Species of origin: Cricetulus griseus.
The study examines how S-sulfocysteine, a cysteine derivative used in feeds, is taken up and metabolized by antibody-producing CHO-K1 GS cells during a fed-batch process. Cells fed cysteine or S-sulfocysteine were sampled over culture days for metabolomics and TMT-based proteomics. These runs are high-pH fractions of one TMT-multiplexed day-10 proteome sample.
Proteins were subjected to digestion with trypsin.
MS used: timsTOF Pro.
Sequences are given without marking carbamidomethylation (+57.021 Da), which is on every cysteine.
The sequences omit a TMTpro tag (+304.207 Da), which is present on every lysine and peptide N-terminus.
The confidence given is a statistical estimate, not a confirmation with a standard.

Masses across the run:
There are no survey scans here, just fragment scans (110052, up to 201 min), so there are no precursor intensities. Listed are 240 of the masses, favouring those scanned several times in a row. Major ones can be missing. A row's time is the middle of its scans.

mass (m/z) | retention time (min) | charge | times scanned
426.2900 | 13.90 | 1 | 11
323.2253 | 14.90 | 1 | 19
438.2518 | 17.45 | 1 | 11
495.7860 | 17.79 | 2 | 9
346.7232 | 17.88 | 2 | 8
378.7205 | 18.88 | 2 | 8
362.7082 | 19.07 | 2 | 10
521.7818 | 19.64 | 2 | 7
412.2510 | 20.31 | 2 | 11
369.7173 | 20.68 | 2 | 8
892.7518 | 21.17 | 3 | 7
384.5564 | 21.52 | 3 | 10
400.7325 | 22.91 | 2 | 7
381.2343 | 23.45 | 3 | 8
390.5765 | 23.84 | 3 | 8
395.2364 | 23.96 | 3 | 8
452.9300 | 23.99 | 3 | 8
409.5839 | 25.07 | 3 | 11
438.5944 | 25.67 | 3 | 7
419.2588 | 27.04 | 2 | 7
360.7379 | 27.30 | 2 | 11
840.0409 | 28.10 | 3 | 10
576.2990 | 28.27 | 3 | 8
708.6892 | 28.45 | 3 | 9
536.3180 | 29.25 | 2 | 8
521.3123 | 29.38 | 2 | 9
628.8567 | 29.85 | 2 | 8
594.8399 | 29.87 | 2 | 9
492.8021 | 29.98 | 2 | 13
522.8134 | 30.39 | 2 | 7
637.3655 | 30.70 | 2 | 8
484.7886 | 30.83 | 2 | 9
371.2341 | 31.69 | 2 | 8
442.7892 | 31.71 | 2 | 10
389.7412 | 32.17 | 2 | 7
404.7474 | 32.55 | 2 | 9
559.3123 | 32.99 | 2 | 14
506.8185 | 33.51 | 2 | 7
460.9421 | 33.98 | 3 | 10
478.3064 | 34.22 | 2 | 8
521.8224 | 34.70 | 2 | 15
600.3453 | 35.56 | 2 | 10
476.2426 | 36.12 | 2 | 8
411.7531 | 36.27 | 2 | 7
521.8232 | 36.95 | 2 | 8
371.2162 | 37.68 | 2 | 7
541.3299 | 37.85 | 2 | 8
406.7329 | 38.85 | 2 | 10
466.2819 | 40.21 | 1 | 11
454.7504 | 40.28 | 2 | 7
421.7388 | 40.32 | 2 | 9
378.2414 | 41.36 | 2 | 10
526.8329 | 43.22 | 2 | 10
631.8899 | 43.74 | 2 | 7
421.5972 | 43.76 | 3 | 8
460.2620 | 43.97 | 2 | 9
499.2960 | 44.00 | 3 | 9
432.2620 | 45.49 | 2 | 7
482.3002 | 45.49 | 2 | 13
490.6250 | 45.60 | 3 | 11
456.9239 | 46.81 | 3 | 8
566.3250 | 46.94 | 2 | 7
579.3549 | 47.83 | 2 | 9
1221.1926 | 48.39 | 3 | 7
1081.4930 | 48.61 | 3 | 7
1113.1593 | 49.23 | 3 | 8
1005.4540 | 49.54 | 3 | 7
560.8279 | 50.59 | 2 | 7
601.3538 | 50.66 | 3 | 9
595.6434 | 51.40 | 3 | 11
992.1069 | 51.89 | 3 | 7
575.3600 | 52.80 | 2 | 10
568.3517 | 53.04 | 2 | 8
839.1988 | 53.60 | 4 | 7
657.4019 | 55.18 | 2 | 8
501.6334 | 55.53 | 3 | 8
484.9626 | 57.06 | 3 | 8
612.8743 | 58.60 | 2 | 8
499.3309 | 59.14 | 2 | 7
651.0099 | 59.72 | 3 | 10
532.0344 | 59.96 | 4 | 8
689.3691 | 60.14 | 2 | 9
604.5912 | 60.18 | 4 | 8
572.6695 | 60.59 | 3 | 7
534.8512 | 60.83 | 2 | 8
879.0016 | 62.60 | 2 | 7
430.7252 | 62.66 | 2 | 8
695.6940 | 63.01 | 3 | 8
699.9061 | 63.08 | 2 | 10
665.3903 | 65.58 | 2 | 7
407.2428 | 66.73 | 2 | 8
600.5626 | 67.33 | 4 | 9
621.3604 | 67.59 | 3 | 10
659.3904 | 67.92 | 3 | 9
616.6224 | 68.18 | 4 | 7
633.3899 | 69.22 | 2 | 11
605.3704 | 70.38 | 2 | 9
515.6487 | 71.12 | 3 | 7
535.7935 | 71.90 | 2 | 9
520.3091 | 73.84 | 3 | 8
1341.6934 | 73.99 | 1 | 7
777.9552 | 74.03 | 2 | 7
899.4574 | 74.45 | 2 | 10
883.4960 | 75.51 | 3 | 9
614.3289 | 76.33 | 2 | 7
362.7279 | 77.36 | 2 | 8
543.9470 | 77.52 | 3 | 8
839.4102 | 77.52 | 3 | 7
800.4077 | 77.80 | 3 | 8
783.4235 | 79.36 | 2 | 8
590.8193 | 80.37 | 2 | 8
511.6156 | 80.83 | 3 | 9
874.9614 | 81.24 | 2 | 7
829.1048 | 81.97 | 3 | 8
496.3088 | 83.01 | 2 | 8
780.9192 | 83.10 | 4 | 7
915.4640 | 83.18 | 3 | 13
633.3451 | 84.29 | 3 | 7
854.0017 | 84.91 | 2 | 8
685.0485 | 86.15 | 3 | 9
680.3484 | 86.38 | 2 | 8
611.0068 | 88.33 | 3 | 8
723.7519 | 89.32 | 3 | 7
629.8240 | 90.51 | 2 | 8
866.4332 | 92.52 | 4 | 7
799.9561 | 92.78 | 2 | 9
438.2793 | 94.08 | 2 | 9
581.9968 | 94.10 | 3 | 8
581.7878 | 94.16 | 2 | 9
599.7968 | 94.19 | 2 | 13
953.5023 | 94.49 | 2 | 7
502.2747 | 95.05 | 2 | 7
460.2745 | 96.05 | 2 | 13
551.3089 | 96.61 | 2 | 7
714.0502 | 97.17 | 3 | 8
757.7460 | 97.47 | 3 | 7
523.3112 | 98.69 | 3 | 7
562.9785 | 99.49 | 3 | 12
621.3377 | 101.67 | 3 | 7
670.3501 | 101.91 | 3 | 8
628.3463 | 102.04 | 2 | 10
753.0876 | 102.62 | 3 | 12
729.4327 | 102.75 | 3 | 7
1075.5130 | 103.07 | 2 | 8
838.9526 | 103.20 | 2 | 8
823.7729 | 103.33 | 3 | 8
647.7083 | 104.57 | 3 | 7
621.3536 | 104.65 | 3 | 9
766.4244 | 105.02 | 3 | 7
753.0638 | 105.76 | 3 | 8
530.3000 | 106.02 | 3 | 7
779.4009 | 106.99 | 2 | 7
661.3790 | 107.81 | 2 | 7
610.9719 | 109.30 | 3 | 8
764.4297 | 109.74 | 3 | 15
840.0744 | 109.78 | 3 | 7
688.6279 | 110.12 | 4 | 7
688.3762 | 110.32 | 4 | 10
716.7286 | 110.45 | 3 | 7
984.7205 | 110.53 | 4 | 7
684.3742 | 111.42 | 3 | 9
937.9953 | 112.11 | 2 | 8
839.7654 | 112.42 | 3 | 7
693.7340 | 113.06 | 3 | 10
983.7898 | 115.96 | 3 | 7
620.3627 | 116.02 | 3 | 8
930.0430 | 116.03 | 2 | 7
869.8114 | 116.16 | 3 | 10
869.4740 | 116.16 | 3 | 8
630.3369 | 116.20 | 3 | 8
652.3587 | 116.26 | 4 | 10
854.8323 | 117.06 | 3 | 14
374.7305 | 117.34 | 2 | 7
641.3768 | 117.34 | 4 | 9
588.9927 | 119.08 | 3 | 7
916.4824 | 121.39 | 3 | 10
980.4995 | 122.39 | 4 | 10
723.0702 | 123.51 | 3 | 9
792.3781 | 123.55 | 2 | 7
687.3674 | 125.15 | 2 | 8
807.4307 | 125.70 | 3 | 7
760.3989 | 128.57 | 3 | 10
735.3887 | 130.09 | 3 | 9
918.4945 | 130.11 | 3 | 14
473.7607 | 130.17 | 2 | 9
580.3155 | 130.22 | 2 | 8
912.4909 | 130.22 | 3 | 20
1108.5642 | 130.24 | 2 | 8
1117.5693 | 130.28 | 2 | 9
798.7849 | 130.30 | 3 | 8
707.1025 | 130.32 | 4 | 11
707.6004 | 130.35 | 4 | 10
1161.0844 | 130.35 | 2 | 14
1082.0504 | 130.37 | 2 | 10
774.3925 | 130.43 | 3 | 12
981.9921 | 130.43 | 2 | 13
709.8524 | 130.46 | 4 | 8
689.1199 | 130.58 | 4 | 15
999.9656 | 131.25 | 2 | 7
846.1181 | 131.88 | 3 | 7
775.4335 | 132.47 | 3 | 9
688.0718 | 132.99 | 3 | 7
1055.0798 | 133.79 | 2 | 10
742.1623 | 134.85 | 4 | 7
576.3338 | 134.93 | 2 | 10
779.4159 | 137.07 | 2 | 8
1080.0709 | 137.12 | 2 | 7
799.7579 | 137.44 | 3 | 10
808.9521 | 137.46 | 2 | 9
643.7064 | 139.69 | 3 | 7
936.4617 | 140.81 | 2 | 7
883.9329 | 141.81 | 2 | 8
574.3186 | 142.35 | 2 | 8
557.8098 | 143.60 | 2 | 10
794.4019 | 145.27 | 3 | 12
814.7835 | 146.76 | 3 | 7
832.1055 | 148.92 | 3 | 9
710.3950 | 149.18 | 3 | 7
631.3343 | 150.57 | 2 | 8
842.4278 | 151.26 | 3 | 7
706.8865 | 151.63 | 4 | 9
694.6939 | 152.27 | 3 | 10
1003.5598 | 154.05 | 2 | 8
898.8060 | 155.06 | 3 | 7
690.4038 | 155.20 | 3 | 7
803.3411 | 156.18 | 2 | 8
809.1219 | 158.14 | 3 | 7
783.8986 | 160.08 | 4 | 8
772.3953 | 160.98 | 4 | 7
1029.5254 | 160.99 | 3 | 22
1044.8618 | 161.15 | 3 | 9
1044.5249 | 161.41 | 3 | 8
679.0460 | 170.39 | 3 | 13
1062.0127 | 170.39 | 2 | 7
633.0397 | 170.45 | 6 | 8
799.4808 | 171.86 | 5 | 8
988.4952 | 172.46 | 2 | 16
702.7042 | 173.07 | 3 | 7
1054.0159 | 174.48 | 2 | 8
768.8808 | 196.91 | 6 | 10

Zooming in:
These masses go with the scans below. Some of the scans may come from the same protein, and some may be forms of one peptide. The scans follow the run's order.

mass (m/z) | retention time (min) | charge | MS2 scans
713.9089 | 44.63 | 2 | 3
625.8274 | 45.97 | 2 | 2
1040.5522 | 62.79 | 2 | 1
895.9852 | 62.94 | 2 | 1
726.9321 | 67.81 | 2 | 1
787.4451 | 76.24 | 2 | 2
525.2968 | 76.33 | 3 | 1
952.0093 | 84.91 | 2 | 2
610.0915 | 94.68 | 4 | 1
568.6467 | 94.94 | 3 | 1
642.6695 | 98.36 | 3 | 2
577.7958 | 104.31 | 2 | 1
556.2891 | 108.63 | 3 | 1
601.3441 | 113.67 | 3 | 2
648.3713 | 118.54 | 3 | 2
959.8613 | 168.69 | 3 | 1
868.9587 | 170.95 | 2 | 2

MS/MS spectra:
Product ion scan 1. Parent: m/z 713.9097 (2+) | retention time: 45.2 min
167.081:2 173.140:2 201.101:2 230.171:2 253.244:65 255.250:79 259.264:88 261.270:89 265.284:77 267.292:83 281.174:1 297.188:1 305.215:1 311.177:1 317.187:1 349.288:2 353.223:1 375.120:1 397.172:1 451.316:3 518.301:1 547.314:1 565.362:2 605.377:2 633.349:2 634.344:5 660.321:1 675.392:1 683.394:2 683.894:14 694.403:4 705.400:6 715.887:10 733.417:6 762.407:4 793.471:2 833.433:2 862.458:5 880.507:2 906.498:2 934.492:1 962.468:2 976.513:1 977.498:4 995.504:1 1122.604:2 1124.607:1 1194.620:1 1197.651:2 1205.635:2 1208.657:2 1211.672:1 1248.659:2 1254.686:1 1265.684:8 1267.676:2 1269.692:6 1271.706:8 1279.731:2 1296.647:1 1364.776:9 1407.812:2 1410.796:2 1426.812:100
Peak identities: 451.32 = y1 +K | 565.36 = y2 +N | 694.40 = y3 +E | 793.47 = y4 +V | 880.51 = y5 +S | 547.31 = b2 +NQ | 634.34 = b3 +S | 733.42 = b4 +V | 862.46 = b5 +E | 976.51 = b6 +N | 705.40 = parent-NH3++ | 1426.81 = parent | 305.22 = cleaved tag
Matches:
1. NQSVENK	fairly high
Source protein: Phosphatidylserine lipase ABHD16A (Abhd16a, A0A9J7J8F5)

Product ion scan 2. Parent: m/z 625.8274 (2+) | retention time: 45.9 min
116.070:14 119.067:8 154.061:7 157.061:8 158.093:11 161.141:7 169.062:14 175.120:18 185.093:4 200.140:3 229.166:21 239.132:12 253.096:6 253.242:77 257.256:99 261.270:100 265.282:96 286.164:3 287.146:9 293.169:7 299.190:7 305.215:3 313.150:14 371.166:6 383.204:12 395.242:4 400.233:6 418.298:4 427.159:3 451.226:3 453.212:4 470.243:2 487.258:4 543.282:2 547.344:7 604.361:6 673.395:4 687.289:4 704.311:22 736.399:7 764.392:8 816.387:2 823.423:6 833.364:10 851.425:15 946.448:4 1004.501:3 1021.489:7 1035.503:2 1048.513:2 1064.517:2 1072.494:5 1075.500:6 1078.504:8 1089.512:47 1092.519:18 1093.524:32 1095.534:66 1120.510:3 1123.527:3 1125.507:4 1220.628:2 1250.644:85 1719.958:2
Peak identities: 175.12 = y1 +R | 400.23 = y3 +PQ | 487.26 = y4 +S | 704.31 = y6 +GC | 833.36 = y7 +E | 418.30 = b1 +L | 547.34 = b2 +E | 604.36 = b3 +G | 764.39 = b4 +C | 851.43 = b5 +S | 158.09 = y1-NH3 | 383.20 = y3-NH3 | 470.24 = y4-NH3 | 687.29 = y6-NH3 | 736.40 = a4 | 1250.64 = parent | 305.22 = cleaved tag
Matches:
1. LEGCSPQR	fairly high
Source protein: Tetraspanin (Tspan6, G3H5Y9)

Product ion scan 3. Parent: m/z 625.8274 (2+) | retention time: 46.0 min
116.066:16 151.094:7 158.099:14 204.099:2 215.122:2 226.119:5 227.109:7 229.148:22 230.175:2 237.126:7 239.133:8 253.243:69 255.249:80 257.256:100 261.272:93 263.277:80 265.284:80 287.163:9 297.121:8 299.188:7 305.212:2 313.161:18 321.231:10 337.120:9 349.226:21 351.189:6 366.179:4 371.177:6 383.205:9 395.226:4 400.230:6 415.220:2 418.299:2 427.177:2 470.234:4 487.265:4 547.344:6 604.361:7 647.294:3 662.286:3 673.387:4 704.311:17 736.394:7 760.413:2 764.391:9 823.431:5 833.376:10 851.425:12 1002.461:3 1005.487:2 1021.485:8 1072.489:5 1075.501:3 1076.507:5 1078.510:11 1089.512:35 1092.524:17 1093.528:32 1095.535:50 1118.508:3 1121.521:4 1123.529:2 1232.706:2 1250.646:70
The same precursor as scan 2 and at about the same time. Recurring here: that scan's b1, b2, b3, b4, b5, y3, y4 and y6.
Peak identities: 400.23 = y3 +PQR | 487.27 = y4 +S | 647.29 = y5 +C | 704.31 = y6 +G | 418.30 = b1 +L | 547.34 = b2 +E | 604.36 = b3 +G | 764.39 = b4 +C | 851.43 = b5 +S | 383.21 = y3-NH3 | 470.23 = y4-NH3 | 736.39 = a4 | 823.43 = a5 | 1250.65 = parent | 305.21 = cleaved tag
Matches:
1. LEGCSPQR	fairly high
Source protein: Tetraspanin (Tspan6, G3H5Y9)

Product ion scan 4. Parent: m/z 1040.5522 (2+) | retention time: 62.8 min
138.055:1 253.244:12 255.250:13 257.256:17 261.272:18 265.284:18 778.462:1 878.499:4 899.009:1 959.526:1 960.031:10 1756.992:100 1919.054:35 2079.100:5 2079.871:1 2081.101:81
Peak identities: -
Matches: not identified

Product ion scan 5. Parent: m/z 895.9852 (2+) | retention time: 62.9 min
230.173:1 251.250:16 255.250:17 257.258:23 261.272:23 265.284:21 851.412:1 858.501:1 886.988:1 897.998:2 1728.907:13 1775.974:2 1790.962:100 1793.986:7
Peak identities: 851.41 = b5 | 886.99 = parent-H2O++ | 1790.96 = parent
Matches:
1. SQSDELSTTSK	low
Source protein: Aftiphilin isoform X2 (Aftph, A0A9J7KEX4), if the peptide is right

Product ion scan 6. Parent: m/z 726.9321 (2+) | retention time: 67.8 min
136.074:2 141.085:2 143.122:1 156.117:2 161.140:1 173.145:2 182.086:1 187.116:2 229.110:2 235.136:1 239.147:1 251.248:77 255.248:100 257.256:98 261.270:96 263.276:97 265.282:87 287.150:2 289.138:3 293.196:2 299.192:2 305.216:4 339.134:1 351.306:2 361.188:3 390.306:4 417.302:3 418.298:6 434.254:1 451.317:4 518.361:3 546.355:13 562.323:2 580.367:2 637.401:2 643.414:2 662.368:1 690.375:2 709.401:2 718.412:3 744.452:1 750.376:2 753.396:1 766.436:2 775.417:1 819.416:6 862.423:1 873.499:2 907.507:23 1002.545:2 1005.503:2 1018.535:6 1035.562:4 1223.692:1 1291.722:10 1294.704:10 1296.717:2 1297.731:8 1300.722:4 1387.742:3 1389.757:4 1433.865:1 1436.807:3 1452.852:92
Peak identities: 451.32 = y1 +K | 580.37 = y2 +E | 709.40 = y3 +E | 907.51 = y5 +PT | 1035.56 = y6 +Q | 418.30 = b1 +I | 546.36 = b2 +Q | 643.41 = b3 +P | 744.45 = b4 +T | 873.50 = b5 +E | 1002.55 = b6 +E | 1018.54 = y6-NH3 | 390.31 = a1 | 518.36 = a2 | 718.41 = parent-NH3++ | 1452.85 = parent | 305.22 = cleaved tag
Matches:
1. IQPTEEK	fairly high
Source protein: N(4)-(Beta-N-acetylglucosaminyl)-L-asparaginase (Aga, G3HGM6)

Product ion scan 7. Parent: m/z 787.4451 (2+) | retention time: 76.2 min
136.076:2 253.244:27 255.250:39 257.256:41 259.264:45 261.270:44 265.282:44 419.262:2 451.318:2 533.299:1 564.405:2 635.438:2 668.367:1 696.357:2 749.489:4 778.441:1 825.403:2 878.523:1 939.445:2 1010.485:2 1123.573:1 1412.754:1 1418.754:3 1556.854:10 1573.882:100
Peak identities: 451.32 = y1 +K | 564.41 = y2 +L | 635.44 = y3 +A | 749.49 = y4 +N | 878.52 = y5 +E | 419.26 = b1 +N | 533.30 = b2 +N | 696.36 = b3 +Y | 825.40 = b4 +E | 939.45 = b5 +N | 1010.49 = b6 +A | 1123.57 = b7 +L | 668.37 = a3 | 778.44 = parent-H2O++ | 1573.88 = parent | 136.08 = imm(Y)
Matches:
1. NNYENALK	fairly high
Source protein: Tetraspanin (Tspan6, G3H5Y9)

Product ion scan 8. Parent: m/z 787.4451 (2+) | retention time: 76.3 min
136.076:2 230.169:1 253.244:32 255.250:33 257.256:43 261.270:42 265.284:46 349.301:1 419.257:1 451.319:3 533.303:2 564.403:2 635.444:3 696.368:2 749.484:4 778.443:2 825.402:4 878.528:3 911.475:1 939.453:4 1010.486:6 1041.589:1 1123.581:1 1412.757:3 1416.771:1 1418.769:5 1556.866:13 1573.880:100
Same precursor as scan 7 and at about the same time. The peaks in common include scan 7's b5, b6, b7, y1, y2, y3, y4 and y5.
Peak identities: 451.32 = y1 +K | 564.40 = y2 +L | 635.44 = y3 +A | 749.48 = y4 +N | 878.53 = y5 +E | 1041.59 = y6 +Y | 419.26 = b1 +N | 533.30 = b2 +N | 696.37 = b3 +Y | 825.40 = b4 +E | 939.45 = b5 +N | 1010.49 = b6 +A | 1123.58 = b7 +L | 778.44 = parent-H2O++ | 1573.88 = parent | 136.08 = imm(Y)
Matches:
1. NNYENALK	fairly high
Source protein: Tetraspanin (Tspan6, G3H5Y9)

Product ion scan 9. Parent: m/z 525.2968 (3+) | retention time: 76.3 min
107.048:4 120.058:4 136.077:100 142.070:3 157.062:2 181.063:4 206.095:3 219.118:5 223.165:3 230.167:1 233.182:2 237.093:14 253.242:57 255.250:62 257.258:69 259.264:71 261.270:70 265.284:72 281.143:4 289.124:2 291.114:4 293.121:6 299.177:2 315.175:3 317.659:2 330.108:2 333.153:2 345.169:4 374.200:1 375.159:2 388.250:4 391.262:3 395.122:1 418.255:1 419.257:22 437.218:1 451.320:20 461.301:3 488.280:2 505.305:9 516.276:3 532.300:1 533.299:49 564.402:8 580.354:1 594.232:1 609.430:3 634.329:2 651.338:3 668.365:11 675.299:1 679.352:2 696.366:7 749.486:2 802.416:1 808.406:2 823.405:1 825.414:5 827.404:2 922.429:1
The same neutral mass as scan 7, at another charge and at about the same time. The peaks in common include scan 7's b1, b2, b3, b4, y1, y2 and y4.
Peak identities: 451.32 = y1 +K | 564.40 = y2 +L | 749.49 = y4 +NA | 419.26 = b1 +N | 533.30 = b2 +N | 696.37 = b3 +Y | 825.41 = b4 +E | 516.28 = b2-NH3 | 922.43 = b5-NH3 | 391.26 = a1 | 505.31 = a2 | 668.37 = a3 | 136.08 = imm(Y)
Matches:
1. NNYENALK	high
Source protein: Tetraspanin (Tspan6, G3H5Y9)

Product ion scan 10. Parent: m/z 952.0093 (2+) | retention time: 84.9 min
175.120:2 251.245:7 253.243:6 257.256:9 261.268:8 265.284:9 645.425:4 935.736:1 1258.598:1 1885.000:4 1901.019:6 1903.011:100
Peak identities: 175.12 = y1 +R | 1258.60 = y12 | 645.43 = b3 +VLQ | 1903.01 = parent
Matches:
1. VLQPSPVSPSDTDTR	low
Source protein: Component of gems 4 (Glod4, G3HTG6), if the peptide is right

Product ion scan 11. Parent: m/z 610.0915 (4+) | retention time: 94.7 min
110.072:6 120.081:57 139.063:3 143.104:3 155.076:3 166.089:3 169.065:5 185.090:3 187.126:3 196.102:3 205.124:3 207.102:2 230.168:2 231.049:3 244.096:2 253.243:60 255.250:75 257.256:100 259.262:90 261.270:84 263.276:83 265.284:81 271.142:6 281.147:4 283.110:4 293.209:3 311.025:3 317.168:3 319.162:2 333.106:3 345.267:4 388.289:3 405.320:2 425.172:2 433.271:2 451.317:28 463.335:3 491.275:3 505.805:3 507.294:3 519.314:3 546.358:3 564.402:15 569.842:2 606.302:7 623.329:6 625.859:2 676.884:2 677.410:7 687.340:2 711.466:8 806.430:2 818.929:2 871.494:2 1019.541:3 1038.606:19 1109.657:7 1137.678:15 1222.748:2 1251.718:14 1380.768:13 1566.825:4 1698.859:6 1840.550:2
Peak identities: 451.32 = y1 +K | 564.40 = y2 +I | 711.47 = y3 +F | 871.49 = y4 +C | 491.28 = b2 +DA | 606.30 = b3 +D | 1038.61 = b4 +K | 1137.68 = b5 +V | 1251.72 = b6 +N | 1380.77 = b7 +E | 1566.83 = b9 +EG | 120.08 = imm(F)
Matches:
1. DADKVNEEGCFIK	fairly high
Source protein: Tetraspanin (Tspan6, G3H5Y9)

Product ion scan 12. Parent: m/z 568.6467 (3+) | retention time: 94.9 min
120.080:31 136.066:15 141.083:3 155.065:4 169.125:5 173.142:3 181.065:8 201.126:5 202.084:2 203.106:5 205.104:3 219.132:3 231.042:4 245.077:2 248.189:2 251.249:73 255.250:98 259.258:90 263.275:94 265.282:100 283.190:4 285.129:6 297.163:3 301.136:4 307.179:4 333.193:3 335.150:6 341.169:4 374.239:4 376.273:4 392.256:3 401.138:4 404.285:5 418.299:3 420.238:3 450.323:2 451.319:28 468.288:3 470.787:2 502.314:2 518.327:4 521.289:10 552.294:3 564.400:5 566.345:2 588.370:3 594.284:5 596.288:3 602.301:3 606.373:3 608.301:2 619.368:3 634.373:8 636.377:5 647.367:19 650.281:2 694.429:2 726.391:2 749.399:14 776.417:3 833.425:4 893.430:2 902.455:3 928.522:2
Relative to scan 11, the neutral mass is about 733.42 Da lighter. Recurring here: scan 11's y1 and y2. Moved by the same mass: that scan's b9 to 833.43 (b5 here).
Peak identities: 451.32 = y1 +K | 564.40 = y2 +I | 928.52 = y5 +GCF | 404.29 = b1 +V | 518.33 = b2 +N | 647.37 = b3 +E | 776.42 = b4 +E | 833.43 = b5 +G | 619.37 = a3 | 120.08 = imm(F)
Matches:
1. VNEEGCFIK	fairly high
Source protein: Tetraspanin (Tspan6, G3H5Y9)

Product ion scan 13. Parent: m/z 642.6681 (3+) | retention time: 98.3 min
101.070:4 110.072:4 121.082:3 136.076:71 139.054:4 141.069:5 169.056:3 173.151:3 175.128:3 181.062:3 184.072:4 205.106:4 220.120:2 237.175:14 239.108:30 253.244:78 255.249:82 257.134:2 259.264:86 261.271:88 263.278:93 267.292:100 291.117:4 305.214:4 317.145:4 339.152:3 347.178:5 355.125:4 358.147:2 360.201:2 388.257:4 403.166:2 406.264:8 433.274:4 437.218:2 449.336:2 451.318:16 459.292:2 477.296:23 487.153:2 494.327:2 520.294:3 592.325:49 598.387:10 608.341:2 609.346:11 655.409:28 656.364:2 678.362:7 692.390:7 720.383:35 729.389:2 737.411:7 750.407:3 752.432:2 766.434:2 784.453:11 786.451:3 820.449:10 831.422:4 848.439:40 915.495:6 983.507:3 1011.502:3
Peak identities: 451.32 = y1 +K | 598.39 = y2 +F | 655.41 = y3 +G | 784.45 = y4 +E | 915.50 = y5 +M | 406.26 = b1 +T | 477.30 = b2 +A | 592.33 = b3 +D | 720.38 = b4 +Q | 848.44 = b5 +Q | 1011.50 = b6 +Y | 766.43 = y4-H2O | 459.29 = b2-H2O | 831.42 = b5-NH3 | 692.39 = a4 | 820.45 = a5 | 983.51 = a6 | 101.07 = imm(Q) | 136.08 = imm(Y) | 305.21 = cleaved tag
Matches:
1. TADQQYMEGFK	high
Source protein: Hsp90 co-chaperone Cdc37 (Cdc37, A0A9J7GWX8)

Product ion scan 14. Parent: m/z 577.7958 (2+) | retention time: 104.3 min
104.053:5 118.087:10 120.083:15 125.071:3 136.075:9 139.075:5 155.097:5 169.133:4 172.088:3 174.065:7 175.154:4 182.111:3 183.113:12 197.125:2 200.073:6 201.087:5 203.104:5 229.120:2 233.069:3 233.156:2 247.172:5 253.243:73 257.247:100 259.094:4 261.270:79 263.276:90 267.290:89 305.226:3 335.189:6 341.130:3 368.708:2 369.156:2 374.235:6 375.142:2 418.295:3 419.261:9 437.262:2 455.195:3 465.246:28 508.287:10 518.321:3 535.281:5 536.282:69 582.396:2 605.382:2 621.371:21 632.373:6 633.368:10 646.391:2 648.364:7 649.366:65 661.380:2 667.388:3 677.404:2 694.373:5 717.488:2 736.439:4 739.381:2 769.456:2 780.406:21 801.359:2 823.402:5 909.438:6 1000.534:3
Peak identities: 118.09 = y1 +V | 465.25 = b1 +C | 536.28 = b2 +A | 649.37 = b3 +L | 780.41 = b4 +M | 229.12 = y2-NH3 | 508.29 = a2 | 621.37 = a3 | 104.05 = imm(M)
Matches:
1. CALMEQV	high
Source protein: Hsp90 co-chaperone Cdc37 (Cdc37, A0A9J7GWX8)

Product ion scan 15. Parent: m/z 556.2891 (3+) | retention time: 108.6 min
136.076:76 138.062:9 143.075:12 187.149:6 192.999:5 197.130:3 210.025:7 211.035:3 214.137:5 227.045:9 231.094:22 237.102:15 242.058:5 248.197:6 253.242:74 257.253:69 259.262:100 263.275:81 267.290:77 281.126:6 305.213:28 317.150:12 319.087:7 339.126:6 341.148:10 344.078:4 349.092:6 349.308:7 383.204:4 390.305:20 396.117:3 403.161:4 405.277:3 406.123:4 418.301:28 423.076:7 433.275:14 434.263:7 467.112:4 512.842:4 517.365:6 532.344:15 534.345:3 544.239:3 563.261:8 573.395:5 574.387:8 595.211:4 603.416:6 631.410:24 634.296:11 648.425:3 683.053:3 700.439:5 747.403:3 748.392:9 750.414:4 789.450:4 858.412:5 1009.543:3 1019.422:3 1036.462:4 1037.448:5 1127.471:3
Peak identities: 563.26 = y4 | 634.30 = y5 +A | 1036.46 = y8 +CEL | 433.28 = b1 +Q | 532.34 = b2 +V | 631.41 = b3 +V | 858.41 = y7-H2O | 1019.42 = y8-NH3 | 405.28 = a1 | 603.42 = a3 | 305.21 = cleaved tag
Matches:
1. QVVCELAECVR	fairly high
Source protein: Component of gems 4 (Glod4, G3HTG6)

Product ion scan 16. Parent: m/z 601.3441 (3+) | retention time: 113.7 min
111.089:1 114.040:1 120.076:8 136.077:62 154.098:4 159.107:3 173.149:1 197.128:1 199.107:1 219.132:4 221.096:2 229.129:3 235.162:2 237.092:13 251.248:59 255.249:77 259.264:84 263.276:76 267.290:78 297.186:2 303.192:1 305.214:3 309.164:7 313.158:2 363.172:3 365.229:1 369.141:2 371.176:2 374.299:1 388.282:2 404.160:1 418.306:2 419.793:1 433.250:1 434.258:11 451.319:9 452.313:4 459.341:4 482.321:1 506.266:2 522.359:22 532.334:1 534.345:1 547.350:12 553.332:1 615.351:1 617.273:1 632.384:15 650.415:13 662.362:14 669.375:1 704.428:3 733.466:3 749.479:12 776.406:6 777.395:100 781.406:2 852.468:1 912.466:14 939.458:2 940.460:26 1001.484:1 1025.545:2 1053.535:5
Peak identities: 451.32 = y1 +K | 522.36 = y2 +A | 650.42 = y3 +Q | 749.48 = y4 +V | 434.26 = b1 +E | 547.35 = b2 +I | 662.36 = b3 +D | 777.40 = b4 +D | 940.46 = b5 +Y | 1053.54 = b6 +I | 912.47 = a5 | 1025.55 = a6 | 136.08 = imm(Y) | 305.21 = cleaved tag
Matches:
1. EIDDYIVQAK	high
Source protein: Receptor expression-enhancing protein (Reep3, A0A9J7JB43)

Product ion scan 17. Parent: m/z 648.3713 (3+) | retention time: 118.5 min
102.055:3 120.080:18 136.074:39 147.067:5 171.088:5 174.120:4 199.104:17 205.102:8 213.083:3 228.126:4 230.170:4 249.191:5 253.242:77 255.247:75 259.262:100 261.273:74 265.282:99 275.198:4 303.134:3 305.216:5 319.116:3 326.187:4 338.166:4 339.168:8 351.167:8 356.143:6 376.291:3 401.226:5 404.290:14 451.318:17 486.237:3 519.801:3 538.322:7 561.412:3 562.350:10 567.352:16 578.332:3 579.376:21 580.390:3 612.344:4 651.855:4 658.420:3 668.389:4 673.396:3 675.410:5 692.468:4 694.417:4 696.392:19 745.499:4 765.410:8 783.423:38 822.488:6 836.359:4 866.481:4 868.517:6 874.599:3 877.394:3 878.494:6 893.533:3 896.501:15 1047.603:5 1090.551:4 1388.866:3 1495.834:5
Peak identities: 451.32 = y1 +K | 579.38 = y2 +Q | 692.47 = y3 +L | 1047.60 = y6 +PEE | 404.29 = b1 +V | 567.35 = b2 +Y | 696.39 = b3 +E | 783.42 = b4 +S | 896.50 = b5 +L | 562.35 = y2-NH3 | 765.41 = b4-H2O | 878.49 = b5-H2O | 376.29 = a1 | 668.39 = a3 | 868.52 = a5 | 102.06 = imm(E) | 136.07 = imm(Y) | 305.22 = cleaved tag
Matches:
1. VYESLPEELQK	high
Source protein: Hsp90 co-chaperone Cdc37 (Cdc37, A0A9J7GWX8)

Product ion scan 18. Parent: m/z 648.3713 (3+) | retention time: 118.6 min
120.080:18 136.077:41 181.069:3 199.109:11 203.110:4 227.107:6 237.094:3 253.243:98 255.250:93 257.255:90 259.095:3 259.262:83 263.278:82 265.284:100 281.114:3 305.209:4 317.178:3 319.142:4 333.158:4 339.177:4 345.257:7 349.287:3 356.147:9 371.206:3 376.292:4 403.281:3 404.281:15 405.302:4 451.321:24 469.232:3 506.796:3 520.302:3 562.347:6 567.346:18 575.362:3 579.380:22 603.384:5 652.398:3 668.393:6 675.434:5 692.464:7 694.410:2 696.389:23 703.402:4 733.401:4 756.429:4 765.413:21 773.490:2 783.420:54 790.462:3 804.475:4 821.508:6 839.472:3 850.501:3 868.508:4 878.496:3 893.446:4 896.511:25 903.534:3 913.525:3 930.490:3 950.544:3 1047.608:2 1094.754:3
Same precursor as scan 17 and at about the same time. Recurring here: scan 17's b2, b3, b4, b5, y1, y2, y3 and y6.
Peak identities: 451.32 = y1 +K | 579.38 = y2 +Q | 692.46 = y3 +L | 821.51 = y4 +E | 950.54 = y5 +E | 1047.61 = y6 +P | 404.28 = b1 +V | 567.35 = b2 +Y | 696.39 = b3 +E | 783.42 = b4 +S | 896.51 = b5 +L | 562.35 = y2-NH3 | 675.43 = y3-NH3 | 804.48 = y4-NH3 | 765.41 = b4-H2O | 878.50 = b5-H2O | 376.29 = a1 | 668.39 = a3 | 868.51 = a5 | 356.15 = internal PEE | 469.23 = internal LPEE | 136.08 = imm(Y)
Matches:
1. VYESLPEELQK	high
Source protein: Hsp90 co-chaperone Cdc37 (Cdc37, A0A9J7GWX8)

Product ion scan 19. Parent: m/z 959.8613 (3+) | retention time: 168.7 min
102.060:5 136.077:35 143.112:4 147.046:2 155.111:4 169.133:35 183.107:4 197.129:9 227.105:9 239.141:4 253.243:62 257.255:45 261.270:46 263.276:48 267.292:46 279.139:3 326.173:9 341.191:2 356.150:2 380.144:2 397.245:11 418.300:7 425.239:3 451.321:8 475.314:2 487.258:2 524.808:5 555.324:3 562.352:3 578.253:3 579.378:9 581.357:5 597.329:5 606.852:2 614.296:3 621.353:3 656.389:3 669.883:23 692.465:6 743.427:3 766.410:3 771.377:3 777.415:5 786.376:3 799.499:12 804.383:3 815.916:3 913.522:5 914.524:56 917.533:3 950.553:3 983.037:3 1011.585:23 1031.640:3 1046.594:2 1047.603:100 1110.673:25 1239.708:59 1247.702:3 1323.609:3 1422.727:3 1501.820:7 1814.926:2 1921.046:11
Relative to scan 17, this peptide measures about 934.47 Da heavier. Shared peaks include that scan's y1, y2, y3 and y6. Shifted by that mass: that scan's b2 to 1501.82 (b12 here).
Peak identities: 451.32 = y1 +K | 579.38 = y2 +Q | 692.47 = y3 +L | 950.55 = y5 +EE | 1047.60 = y6 +P | 1247.70 = y8 +SL | 418.30 = b1 +L | 475.31 = b2 +G | 799.50 = b6 | 914.52 = b7 +D | 1011.59 = b8 +P | 1239.71 = b10 +VE | 1501.82 = b12 +VY | 562.35 = y2-NH3 | 169.13 = internal PV-CO | 197.13 = internal PV | 227.11 = internal PE | 326.17 = internal LDP | 380.14 = internal YES | 425.24 = internal LDPV | 136.08 = imm(Y)
Matches:
1. LGPGGLDPVEVYESLPEELQK	high
Source protein: Hsp90 co-chaperone Cdc37 (Cdc37, A0A9J7GWX8)

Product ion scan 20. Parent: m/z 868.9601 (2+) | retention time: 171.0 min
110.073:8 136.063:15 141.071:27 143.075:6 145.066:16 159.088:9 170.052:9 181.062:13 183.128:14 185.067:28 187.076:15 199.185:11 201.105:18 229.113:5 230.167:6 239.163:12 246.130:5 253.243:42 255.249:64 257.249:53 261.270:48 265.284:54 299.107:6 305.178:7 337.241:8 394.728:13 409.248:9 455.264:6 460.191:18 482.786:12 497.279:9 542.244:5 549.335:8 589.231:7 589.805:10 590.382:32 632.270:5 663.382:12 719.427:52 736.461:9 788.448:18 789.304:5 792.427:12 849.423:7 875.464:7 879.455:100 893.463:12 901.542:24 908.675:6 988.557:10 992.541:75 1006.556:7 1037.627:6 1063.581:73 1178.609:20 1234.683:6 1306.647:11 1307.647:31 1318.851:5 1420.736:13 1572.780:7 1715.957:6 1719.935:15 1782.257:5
Peak identities: -
Matches: not identified

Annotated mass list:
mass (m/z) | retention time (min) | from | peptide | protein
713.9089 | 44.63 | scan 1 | NQSVENK | Abhd16a
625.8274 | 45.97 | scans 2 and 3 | LEGCSPQR | Tspan6
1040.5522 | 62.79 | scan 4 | no label | -
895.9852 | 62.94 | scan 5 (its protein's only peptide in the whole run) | SQSDELSTTSK (uncertain) | Aftph, if the peptide is right (rests on one peptide)
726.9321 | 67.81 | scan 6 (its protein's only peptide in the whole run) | IQPTEEK | Aga (rests on one peptide)
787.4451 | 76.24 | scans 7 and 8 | NNYENALK | Tspan6
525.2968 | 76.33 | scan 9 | NNYENALK | Tspan6
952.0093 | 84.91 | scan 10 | VLQPSPVSPSDTDTR (uncertain) | Glod4, if the peptide is right
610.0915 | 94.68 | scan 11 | DADKVNEEGCFIK | Tspan6
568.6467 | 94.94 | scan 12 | VNEEGCFIK | Tspan6
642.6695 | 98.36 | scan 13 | TADQQYMEGFK | Cdc37
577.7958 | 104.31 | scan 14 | CALMEQV | Cdc37
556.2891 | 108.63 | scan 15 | QVVCELAECVR | Glod4
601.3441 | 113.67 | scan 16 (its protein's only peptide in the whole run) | EIDDYIVQAK | Reep3 (rests on one peptide)
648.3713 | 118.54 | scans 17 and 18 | VYESLPEELQK | Cdc37
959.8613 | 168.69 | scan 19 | LGPGGLDPVEVYESLPEELQK | Cdc37
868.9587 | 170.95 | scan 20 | no label | -

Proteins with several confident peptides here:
- Scans 2, 3, 7, 8, 9, 11 and 12: 4 peptides of Tetraspanin (Tspan6, G3H5Y9). These scans cover residues 124-131 and 180-200 of its 245 residues.
- Scans 13, 14, 17, 18 and 19: 4 peptides of Hsp90 co-chaperone Cdc37 (Cdc37, A0A9J7GWX8). These scans cover residues 253-259, 293-303 and 337-357 of its 428 residues.